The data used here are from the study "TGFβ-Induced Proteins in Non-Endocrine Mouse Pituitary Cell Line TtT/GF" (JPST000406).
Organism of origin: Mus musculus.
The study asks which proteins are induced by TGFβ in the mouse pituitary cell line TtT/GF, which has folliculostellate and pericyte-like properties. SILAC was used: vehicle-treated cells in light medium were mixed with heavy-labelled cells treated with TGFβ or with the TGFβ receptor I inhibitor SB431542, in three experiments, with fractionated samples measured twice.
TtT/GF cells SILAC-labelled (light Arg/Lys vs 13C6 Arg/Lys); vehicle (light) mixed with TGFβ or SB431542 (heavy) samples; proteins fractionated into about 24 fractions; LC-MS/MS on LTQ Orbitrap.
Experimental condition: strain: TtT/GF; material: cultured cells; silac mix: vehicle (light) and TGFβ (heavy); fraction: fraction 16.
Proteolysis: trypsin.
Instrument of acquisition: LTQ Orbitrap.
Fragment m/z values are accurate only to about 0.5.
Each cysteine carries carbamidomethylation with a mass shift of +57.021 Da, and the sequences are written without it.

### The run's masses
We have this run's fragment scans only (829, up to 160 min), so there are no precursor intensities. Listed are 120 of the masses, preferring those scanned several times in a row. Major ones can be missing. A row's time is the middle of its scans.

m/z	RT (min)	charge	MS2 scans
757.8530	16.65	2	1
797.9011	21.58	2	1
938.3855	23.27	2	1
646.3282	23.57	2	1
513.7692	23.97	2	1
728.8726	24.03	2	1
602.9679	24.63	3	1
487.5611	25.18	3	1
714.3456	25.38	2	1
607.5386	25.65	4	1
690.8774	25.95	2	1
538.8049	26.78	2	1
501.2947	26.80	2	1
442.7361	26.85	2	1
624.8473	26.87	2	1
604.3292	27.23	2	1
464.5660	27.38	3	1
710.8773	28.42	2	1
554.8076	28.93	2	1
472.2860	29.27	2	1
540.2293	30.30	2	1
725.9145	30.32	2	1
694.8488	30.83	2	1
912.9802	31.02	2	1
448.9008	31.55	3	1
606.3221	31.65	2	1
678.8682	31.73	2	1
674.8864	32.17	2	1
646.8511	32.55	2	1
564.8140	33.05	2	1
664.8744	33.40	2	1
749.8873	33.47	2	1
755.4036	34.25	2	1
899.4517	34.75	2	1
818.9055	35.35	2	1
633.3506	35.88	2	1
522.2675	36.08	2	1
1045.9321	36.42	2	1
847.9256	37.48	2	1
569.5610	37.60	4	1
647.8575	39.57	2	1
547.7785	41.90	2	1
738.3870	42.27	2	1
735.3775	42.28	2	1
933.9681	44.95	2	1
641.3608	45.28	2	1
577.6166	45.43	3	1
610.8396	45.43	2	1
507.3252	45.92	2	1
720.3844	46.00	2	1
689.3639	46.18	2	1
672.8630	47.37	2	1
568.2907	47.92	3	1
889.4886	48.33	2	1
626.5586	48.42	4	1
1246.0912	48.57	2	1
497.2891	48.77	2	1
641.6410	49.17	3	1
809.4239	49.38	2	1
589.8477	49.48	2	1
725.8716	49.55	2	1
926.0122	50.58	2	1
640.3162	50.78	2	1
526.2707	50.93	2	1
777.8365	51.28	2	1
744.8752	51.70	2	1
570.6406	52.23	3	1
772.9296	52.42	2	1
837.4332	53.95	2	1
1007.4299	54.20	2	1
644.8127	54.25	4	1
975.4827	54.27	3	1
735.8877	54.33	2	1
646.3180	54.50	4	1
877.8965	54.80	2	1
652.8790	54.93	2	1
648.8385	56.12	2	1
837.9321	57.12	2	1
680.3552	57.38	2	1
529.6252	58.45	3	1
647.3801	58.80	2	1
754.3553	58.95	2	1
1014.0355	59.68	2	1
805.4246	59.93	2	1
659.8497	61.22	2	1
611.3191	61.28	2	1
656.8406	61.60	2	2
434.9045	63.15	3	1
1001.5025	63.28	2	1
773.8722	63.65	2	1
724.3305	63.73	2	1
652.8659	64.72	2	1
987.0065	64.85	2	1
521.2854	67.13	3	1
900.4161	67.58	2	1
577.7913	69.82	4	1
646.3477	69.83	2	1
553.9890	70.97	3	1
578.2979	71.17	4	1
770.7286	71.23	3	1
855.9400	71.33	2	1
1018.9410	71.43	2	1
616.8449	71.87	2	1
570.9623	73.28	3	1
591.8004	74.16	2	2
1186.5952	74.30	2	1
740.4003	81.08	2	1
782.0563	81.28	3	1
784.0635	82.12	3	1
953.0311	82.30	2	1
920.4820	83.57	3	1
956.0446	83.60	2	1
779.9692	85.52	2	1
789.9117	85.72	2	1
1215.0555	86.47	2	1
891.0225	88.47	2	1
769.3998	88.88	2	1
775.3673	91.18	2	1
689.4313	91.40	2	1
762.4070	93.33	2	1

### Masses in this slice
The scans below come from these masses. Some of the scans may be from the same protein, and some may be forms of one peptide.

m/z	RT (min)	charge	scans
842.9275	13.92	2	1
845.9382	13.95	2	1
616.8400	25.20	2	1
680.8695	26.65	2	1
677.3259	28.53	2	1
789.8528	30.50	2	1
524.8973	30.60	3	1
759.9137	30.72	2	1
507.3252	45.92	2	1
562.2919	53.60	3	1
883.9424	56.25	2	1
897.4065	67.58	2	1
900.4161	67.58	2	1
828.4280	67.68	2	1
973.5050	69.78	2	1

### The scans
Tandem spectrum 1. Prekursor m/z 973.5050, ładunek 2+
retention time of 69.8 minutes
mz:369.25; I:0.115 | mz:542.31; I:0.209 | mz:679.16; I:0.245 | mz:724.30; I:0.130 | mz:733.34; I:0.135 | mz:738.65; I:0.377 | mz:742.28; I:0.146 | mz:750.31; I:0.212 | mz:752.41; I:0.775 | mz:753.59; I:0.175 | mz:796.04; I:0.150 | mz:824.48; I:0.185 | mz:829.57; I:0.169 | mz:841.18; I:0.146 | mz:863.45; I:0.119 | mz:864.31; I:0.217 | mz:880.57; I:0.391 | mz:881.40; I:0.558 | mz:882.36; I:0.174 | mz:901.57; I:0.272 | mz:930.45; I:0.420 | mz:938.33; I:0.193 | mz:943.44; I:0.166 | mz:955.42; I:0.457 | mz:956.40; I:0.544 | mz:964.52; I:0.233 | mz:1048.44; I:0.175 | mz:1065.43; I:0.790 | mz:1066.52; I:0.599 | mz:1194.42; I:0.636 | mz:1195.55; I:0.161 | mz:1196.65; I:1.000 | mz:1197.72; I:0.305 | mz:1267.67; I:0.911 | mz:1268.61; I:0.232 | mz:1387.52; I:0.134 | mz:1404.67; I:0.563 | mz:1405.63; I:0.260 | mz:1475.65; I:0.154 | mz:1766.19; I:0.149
Ion assignments:
- 752.41: y6
- 880.57: y7
- 1065.43: y9
- 1196.65: y10
- 1267.67: y11
- 1475.65: y13
- 738.65: y13²⁺
- 796.04: y14²⁺
- 824.48: y15²⁺
- 679.16: b7
- 750.31: b8
- 881.40: b9
- 938.33: b10
- 1194.42: b12
- 733.34: b8-NH3
- 864.31: b9-NH3
- 1048.44: b11-H2O
- 1387.52: b14-NH3
- 542.31: y4 or b6
- 863.45: b9-H2O or y7-NH3
- 1404.67: y12 or b14
- 964.52: p-H2O²⁺
- 753.59: y6 M+1
- 882.36: b9 M+1
- 1195.55: b12 M+1
- 1197.72: y10 M+1
- 1268.61: y11 M+1
Top hit: ANIGDAHAMGQQPITFLR(+6)
Match confidence: 99%

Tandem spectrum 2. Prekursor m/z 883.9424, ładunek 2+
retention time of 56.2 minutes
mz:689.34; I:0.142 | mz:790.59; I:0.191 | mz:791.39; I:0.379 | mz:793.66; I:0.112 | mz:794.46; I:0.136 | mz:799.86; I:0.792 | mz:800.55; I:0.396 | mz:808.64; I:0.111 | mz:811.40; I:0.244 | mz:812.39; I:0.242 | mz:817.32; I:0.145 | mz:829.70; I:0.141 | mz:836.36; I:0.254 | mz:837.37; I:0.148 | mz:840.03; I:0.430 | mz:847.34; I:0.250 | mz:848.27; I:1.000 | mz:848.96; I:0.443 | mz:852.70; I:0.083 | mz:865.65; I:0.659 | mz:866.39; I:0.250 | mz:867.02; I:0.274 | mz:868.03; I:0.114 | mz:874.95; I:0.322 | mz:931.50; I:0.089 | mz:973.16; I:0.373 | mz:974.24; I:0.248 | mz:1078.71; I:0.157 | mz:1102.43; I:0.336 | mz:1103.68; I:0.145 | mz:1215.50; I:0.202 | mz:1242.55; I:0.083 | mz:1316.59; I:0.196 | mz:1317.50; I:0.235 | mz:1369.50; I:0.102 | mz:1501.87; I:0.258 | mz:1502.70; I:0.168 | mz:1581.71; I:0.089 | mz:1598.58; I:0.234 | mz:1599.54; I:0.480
Ion assignments:
- 689.34: y6
- 836.36: y7
- 1102.43: y9
- 1215.50: y10
- 1316.59: y11
- 1598.58: y14
- 799.86: y14²⁺
- 848.27: y15²⁺
- 794.46: b8
- 931.50: b9
- 1369.50: b12
- 1581.71: y14-NH3
- 874.95: p-H2O²⁺
- 837.37: y7 M+1
Top hit: APPNATLEHFYQTSGK(+6)
Match confidence: 99%

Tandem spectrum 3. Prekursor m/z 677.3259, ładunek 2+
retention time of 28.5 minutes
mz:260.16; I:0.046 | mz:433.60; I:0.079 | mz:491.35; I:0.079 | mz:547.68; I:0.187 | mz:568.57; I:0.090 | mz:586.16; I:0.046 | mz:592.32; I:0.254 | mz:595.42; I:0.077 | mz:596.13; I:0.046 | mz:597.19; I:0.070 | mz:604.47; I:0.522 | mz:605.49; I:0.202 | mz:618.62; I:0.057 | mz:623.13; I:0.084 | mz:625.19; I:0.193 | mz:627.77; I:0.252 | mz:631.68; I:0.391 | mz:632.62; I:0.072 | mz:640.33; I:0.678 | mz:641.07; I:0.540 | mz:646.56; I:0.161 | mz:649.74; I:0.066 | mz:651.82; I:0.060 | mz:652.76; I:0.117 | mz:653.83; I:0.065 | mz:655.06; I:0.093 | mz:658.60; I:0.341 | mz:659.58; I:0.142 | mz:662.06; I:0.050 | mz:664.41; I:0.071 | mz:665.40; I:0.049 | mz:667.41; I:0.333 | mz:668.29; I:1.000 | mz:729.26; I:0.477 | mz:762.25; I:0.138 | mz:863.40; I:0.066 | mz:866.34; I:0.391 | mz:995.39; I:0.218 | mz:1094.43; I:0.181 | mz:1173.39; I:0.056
Ion assignments:
- 491.35: y3
- 592.32: y4
- 729.26: y5
- 866.34: y6
- 433.60: y6²⁺
- 995.39: y7
- 1094.43: y8
- 547.68: y8²⁺
- 627.77: y9²⁺
- 260.16: b2
- 625.19: b5
- 762.25: b6
- 863.40: b7
- 1173.39: b9
- 597.19: a5
- 668.29: p-H2O²⁺
Top hit: VCVEHHTFYR(+6)
Match confidence: 99%

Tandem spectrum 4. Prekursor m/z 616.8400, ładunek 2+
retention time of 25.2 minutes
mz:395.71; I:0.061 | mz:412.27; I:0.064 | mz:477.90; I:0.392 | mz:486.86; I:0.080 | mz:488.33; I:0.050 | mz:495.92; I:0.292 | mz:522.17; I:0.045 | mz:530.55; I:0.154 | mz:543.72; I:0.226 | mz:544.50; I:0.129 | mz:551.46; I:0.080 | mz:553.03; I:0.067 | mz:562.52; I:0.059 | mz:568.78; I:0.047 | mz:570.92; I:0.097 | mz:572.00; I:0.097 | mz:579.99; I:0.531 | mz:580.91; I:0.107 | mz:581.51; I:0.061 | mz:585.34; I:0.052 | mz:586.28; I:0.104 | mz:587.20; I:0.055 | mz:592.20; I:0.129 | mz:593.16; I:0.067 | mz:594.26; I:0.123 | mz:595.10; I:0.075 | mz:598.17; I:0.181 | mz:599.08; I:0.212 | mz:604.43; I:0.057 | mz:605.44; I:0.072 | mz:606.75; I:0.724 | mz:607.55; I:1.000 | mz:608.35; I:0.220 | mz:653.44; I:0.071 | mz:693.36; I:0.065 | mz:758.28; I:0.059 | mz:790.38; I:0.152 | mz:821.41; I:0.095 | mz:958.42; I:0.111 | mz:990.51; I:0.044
Ion assignments:
- 412.27: y3
- 653.44: y5
- 790.38: y6
- 395.71: y6²⁺
- 990.51: y8
- 495.92: y8²⁺
- 693.36: b6
- 821.41: b7
- 958.42: b8
- 543.72: b9²⁺
- 522.17: y4-H2O
- 607.55: p-H2O²⁺
Top hit: LESLHLQHQK
Match confidence: 99%

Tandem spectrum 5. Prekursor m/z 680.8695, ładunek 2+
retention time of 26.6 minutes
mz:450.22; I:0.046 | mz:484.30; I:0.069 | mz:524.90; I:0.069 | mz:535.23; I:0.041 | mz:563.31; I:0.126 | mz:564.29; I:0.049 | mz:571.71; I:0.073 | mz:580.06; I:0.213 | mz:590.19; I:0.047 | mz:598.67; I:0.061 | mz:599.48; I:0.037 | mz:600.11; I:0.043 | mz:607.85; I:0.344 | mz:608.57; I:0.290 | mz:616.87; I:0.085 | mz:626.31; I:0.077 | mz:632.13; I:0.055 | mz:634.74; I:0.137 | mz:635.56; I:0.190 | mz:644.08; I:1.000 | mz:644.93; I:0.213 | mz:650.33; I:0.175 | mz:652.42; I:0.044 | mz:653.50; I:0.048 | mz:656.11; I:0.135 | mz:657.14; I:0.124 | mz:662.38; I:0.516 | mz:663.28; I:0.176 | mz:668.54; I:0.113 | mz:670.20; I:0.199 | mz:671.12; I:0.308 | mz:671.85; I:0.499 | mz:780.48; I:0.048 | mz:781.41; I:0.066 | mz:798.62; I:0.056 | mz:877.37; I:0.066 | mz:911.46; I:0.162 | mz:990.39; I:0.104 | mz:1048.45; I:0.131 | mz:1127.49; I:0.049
Ion assignments:
- 484.30: y4
- 670.20: y6
- 911.46: y8
- 1048.45: y9
- 524.90: y9²⁺
- 450.22: b4
- 563.31: b5
- 877.37: b8
- 990.39: b9
- 1127.49: b10
- 607.85: b11²⁺
- 652.42: y6-H2O
- 780.48: y7-H2O
- 781.41: y7-NH3
- 535.23: a5
- 671.85: p-H2O²⁺
- 564.29: b5 M+1
Top hit: ALQHLQGELHSK
Match confidence: 99%

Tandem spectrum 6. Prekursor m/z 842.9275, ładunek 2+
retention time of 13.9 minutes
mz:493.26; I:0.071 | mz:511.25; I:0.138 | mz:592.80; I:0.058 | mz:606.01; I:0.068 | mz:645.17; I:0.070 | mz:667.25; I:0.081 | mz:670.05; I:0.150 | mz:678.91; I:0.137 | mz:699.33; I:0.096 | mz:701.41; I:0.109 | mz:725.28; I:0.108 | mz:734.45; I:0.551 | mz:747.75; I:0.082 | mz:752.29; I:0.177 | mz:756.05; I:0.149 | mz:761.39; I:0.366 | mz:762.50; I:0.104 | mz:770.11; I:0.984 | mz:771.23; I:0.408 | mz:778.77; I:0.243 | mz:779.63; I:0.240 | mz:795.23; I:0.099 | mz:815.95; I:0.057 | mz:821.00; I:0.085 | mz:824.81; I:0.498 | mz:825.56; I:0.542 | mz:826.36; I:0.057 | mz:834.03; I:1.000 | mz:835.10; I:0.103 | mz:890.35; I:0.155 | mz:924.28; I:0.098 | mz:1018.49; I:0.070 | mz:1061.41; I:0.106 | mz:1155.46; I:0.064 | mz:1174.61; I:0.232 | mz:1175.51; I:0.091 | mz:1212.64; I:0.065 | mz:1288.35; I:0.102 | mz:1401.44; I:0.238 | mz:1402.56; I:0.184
Ion assignments:
- 511.25: y4
- 761.39: y6
- 890.35: y7
- 1018.49: y8
- 1155.46: y9
- 1212.64: y10
- 678.91: y12²⁺
- 667.25: b7
- 795.23: b8
- 924.28: b9
- 1061.41: b10
- 1174.61: b11
- 645.17: b12²⁺
- 701.41: b13²⁺
- 770.11: b14²⁺
- 493.26: y4-H2O
- 834.03: p-H2O²⁺
- 762.50: y6 M+1
- 1175.51: b11 M+1
Top hit: TVQGSGHQEHINIHK
Match confidence: 99%

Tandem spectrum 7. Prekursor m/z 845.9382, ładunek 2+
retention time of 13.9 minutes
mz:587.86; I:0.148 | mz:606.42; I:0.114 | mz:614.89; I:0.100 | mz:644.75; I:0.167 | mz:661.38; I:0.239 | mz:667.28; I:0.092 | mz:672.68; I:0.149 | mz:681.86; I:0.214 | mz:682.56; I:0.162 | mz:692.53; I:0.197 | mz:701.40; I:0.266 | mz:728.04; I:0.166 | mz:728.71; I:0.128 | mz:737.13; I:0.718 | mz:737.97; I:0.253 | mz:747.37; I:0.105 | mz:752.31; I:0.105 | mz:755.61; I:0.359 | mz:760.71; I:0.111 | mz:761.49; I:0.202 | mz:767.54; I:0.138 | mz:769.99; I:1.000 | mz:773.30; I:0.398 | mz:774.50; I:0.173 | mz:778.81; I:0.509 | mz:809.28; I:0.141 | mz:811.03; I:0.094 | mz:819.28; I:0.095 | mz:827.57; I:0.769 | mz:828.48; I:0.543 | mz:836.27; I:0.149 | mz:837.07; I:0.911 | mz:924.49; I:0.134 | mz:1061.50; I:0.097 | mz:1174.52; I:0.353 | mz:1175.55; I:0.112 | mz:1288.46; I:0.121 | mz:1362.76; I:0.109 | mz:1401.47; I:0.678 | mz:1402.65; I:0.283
Compared with scan 6, the neutral mass is about 6.02 Da heavier. Shared peaks include that scan's b7, b9, b10, b11, b13²⁺ and b14²⁺. Moved by the same mass, divided by the ion's charge: that scan's y6 to 767.54, y12²⁺ to 681.86.
Ion assignments:
- 767.54: y6
- 1362.76: y12
- 681.86: y12²⁺
- 667.28: b7
- 924.49: b9
- 1061.50: b10
- 1174.52: b11
- 587.86: b11²⁺
- 1288.46: b12
- 1401.47: b13
- 701.40: b13²⁺
- 769.99: b14²⁺
- 837.07: p-H2O²⁺
- 1175.55: b11 M+1
- 1402.65: b13 M+1
Top hit: TVQGSGHQEHINIHK(+6)
Match confidence: 99%

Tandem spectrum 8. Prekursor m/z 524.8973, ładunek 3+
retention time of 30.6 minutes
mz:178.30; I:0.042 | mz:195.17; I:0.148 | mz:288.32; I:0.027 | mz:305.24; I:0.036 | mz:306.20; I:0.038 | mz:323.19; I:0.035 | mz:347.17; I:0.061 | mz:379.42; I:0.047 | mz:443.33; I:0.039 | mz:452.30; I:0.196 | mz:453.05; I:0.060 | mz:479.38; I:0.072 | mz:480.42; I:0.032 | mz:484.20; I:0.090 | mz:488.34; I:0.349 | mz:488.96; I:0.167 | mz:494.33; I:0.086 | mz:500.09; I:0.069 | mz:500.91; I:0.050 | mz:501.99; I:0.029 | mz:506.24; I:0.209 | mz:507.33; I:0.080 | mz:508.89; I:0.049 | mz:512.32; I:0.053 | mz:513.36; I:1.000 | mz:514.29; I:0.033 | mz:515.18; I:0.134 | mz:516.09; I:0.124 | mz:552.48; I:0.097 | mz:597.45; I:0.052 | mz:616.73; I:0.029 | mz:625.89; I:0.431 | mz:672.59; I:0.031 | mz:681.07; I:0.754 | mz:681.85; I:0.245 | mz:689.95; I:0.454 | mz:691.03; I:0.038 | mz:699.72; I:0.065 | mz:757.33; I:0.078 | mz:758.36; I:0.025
Ion assignments:
- 347.17: y3
- 484.20: y4
- 597.45: y5
- 757.33: y6
- 379.42: y6²⁺
- 508.89: y8²⁺
- 552.48: y9²⁺
- 625.89: y10²⁺
- 689.95: y11²⁺
- 506.24: y12³⁺
- 195.17: b2
- 323.19: b3
- 488.96: b8²⁺
- 699.72: b12²⁺
- 305.24: b3-H2O
- 306.20: b3-NH3
- 452.30: b4-H2O
Top hit: GHQFSCVCLHGDR
Match confidence: 99%

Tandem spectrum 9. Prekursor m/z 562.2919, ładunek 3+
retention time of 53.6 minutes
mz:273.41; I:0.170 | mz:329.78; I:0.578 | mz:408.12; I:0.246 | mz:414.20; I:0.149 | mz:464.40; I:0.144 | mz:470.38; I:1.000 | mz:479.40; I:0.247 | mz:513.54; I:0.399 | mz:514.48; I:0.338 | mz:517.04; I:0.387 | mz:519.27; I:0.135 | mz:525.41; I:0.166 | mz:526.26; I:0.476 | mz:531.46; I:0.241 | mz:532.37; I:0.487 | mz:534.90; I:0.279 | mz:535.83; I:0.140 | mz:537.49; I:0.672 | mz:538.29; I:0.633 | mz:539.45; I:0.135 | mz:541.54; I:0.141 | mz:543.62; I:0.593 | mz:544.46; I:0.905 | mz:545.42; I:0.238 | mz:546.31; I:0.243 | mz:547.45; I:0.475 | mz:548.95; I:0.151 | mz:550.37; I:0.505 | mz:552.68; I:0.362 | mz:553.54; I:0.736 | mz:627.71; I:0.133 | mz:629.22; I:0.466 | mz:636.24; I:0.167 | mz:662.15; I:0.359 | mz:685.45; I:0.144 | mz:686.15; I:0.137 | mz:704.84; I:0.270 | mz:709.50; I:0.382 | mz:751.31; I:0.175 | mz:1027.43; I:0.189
Ion assignments:
- 273.41: y4²⁺
- 329.78: y5²⁺
- 479.40: y8²⁺
- 543.62: y9²⁺
- 636.24: y10²⁺
- 704.84: y11²⁺
- 414.20: b3
- 1027.43: b8
- 408.12: y3 or b6²⁺
- 470.38: y11³⁺ or y8-H2O²⁺
Top hit: LYHWQSPDIHQVR(+6)
Match confidence: 99%

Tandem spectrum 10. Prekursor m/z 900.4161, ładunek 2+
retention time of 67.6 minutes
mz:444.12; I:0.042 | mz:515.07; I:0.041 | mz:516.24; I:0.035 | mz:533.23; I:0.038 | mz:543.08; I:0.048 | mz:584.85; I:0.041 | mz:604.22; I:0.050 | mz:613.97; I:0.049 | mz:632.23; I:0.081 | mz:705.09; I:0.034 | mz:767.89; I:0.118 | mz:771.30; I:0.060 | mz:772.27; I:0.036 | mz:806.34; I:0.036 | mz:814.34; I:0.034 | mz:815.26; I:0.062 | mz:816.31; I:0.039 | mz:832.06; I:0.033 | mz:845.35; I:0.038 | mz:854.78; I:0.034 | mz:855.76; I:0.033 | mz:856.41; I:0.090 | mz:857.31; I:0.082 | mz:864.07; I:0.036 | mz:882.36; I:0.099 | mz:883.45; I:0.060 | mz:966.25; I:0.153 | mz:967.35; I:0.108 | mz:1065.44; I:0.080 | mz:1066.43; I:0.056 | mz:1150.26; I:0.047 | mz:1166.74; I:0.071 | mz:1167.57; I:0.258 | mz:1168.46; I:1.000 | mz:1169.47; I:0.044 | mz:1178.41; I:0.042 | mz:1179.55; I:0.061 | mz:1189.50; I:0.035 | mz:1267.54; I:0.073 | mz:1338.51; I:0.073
Ion assignments:
- 1168.46: y10
- 584.85: y10²⁺
- 1267.54: y11
- 1338.51: y12
- 533.23: b6
- 632.23: b7
- 1189.50: b11
- 444.12: b5-H2O
- 515.07: b6-H2O
- 604.22: a7
- 1169.47: y10 M+1
Top hit: AGAFDAVPCYHWSAGGK(+6)
Match confidence: 90%

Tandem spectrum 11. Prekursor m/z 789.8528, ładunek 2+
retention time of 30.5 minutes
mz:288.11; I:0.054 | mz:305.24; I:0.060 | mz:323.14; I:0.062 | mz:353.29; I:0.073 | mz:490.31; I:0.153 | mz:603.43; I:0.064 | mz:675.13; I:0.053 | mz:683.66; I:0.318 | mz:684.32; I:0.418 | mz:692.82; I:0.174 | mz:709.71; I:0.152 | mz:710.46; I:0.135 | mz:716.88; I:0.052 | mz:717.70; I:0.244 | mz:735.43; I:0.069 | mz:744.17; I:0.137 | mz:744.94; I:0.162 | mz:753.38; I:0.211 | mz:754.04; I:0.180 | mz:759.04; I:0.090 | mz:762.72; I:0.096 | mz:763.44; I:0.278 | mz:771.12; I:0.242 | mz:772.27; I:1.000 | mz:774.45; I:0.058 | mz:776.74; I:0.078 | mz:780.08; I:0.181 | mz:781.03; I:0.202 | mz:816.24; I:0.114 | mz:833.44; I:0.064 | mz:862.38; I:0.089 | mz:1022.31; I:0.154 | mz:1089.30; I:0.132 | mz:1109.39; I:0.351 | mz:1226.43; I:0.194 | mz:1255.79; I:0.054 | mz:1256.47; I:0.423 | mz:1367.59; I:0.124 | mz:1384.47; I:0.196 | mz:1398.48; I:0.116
Relative to scan 8, the neutral mass is about 6.02 Da heavier. Recurring here: that scan's b3. Shifted by that mass, divided by the ion's charge: that scan's y3 to 353.29, y4 to 490.31, y5 to 603.43, y6 to 763.44, y11²⁺ to 692.82.
Ion assignments:
- 353.29: y3
- 490.31: y4
- 603.43: y5
- 763.44: y6
- 862.38: y7
- 1022.31: y8
- 1109.39: y9
- 1256.47: y10
- 1384.47: y11
- 692.82: y11²⁺
- 323.14: b3
- 816.24: b7
- 1089.30: b9
- 1226.43: b10
- 1398.48: b12
- 1367.59: y11-NH3
- 683.66: y11-H2O²⁺
- 305.24: b3-H2O
- 781.03: p-H2O²⁺
Top hit: GHQFSCVCLHGDR(+6)
Match confidence: 99%

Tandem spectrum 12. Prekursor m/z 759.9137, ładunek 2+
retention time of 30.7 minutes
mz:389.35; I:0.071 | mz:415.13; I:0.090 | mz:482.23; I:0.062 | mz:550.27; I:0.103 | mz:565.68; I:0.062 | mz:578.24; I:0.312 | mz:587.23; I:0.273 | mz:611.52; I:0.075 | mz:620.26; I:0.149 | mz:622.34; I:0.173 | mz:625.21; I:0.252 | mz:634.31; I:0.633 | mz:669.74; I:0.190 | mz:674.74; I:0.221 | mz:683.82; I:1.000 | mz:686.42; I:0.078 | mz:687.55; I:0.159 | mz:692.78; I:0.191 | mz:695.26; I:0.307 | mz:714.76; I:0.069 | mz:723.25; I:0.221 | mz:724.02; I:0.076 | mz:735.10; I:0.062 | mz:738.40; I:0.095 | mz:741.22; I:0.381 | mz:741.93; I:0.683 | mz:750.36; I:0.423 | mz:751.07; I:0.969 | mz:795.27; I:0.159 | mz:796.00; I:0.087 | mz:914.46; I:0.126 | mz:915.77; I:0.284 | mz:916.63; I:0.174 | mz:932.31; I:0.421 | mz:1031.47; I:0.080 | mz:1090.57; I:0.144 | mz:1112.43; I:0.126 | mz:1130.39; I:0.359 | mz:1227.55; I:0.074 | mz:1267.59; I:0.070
Ion assignments:
- 389.35: y3
- 587.23: y5
- 1090.57: y10
- 1227.55: y11
- 695.26: y12²⁺
- 932.31: b8
- 1031.47: b9
- 1130.39: b10
- 565.68: b10²⁺
- 1267.59: b11
- 634.31: b11²⁺
- 683.82: b12²⁺
- 686.42: y12-H2O²⁺
- 914.46: b8-H2O
- 1112.43: b10-H2O
- 751.07: p-H2O²⁺
Top hit: ER(+6)HPGSFDVVHVK(+6)
Match confidence: 99%

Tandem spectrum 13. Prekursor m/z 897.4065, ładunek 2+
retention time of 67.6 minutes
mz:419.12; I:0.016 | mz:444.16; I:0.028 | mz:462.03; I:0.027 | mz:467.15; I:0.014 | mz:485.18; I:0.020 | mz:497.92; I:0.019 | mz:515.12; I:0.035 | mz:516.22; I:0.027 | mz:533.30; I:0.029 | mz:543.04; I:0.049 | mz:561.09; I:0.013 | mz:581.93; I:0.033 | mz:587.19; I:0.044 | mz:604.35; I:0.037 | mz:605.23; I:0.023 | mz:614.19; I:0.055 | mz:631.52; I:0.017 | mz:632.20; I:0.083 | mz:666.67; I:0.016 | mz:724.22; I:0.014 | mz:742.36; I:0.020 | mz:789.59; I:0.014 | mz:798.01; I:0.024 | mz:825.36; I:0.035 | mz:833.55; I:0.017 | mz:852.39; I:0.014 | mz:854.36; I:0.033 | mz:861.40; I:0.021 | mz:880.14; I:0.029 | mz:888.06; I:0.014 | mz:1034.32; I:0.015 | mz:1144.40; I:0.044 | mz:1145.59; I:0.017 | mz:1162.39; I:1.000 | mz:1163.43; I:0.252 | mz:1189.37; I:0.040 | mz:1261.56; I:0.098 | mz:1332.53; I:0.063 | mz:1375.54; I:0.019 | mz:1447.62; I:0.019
Relative to scan 10, the neutral mass is about 6.02 Da lighter. The peaks in common include scan 10's b7 and b11. Moved by the same mass, divided by the ion's charge: scan 10's y10 to 1162.39, y10²⁺ to 581.93, y11 to 1261.56, y12 to 1332.53.
Ion assignments:
- 419.12: y5
- 742.36: y7
- 1162.39: y10
- 581.93: y10²⁺
- 1261.56: y11
- 1332.53: y12
- 798.01: y14²⁺
- 462.03: b5
- 632.20: b7
- 1189.37: b11
- 1375.54: b12
- 587.19: y6-H2O
- 1144.40: y10-H2O
- 444.16: b5-H2O
- 515.12: b6-H2O
- 614.19: b7-H2O
- 604.35: a7
- 861.40: a9
- 1145.59: y10-H2O M+1
- 1163.43: y10 M+1
Top hit: AGAFDAVPCYHWSAGGK
Match confidence: 99%

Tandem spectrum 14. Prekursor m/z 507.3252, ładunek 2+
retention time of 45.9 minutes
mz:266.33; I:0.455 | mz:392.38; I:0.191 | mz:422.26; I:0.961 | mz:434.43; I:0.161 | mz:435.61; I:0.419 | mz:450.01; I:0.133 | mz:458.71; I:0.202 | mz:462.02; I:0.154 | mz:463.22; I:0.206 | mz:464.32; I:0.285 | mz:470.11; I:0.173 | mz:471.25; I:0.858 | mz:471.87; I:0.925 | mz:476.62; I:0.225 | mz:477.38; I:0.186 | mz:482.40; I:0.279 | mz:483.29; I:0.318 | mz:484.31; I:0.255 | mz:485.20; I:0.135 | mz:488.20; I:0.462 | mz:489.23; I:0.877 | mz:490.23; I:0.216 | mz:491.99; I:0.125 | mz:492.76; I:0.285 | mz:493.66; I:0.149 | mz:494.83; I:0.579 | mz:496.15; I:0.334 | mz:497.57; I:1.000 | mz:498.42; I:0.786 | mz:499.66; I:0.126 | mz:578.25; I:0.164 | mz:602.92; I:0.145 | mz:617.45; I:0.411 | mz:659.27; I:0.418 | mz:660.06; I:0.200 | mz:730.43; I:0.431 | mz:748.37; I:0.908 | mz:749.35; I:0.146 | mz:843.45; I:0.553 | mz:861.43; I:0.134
Ion assignments:
- 266.33: y2
- 617.45: y5
- 730.43: y6
- 843.45: y7
- 422.26: y7²⁺
- 471.87: y8²⁺
- 496.15: b5
- 748.37: b7
- 861.43: b8
- 749.35: b7 M+1
Top hit: AVILVHDIK(+6)
Match confidence: 99%

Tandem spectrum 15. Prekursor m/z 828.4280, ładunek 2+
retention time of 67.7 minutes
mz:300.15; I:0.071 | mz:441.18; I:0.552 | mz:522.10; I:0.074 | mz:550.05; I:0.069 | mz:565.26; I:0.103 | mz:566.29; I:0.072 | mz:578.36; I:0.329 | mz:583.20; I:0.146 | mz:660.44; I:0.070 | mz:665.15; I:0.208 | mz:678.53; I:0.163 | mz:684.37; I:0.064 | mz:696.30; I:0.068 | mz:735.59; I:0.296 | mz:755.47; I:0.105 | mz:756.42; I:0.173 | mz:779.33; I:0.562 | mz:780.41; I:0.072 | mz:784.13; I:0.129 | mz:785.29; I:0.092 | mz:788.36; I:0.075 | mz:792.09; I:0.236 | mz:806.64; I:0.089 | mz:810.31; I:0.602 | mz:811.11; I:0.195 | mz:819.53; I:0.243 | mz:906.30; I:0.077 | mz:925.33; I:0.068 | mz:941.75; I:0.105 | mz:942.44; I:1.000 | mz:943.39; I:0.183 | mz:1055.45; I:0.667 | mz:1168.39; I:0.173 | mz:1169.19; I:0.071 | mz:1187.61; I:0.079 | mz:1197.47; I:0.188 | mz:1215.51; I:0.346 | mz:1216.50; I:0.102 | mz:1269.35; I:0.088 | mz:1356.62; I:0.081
Ion assignments:
- 441.18: y3
- 578.36: y4
- 665.15: y5
- 779.33: y6
- 942.44: y7
- 1055.45: y8
- 1168.39: y9
- 1356.62: y11
- 735.59: y12²⁺
- 300.15: b3
- 1215.51: b11
- 925.33: y7-NH3
- 583.20: b6-H2O
- 696.30: b7-H2O
- 1197.47: b11-H2O
- 1187.61: a11
- 819.53: p-H2O²⁺
- 780.41: y6 M+1
- 943.39: y7 M+1
- 1216.50: b11 M+1
Top hit: GELSTLLYNSHPYR(+6)
Match confidence: 99%

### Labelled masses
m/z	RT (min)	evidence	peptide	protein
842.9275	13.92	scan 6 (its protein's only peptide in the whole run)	TVQGSGHQEHINIHK	Cttn (rests on one peptide)
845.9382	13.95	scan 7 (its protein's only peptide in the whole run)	TVQGSGHQEHINIHK(+6)	Cttn (rests on one peptide)
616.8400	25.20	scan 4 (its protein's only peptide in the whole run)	LESLHLQHQK	Uncharacterized protein CXorf38 homolog (Q8C5K5) (rests on one peptide)
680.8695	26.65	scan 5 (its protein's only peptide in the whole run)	ALQHLQGELHSK	Pde4dip (rests on one peptide)
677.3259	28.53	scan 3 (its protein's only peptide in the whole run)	VCVEHHTFYR(+6)	Epb41l2 (rests on one peptide)
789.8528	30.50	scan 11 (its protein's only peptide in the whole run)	GHQFSCVCLHGDR(+6)	Ddx1 (rests on one peptide)
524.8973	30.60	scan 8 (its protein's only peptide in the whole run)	GHQFSCVCLHGDR	Ddx1 (rests on one peptide)
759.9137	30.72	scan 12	ER(+6)HPGSFDVVHVK(+6)	Rps4x
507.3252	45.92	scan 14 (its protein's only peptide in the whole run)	AVILVHDIK(+6)	Ascc3 (rests on one peptide)
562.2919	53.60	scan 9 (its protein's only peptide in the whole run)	LYHWQSPDIHQVR(+6)	Pofut2 (rests on one peptide)
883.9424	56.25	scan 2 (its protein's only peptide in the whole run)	APPNATLEHFYQTSGK(+6)	Cers2 (rests on one peptide)
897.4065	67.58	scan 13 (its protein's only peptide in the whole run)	AGAFDAVPCYHWSAGGK	Mthfd1l (rests on one peptide)
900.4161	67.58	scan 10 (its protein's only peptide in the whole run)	AGAFDAVPCYHWSAGGK(+6)	Mthfd1l (rests on one peptide)
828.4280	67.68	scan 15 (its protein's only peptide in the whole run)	GELSTLLYNSHPYR(+6)	Pigt (rests on one peptide)
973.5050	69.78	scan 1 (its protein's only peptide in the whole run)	ANIGDAHAMGQQPITFLR(+6)	Gpt2 (rests on one peptide)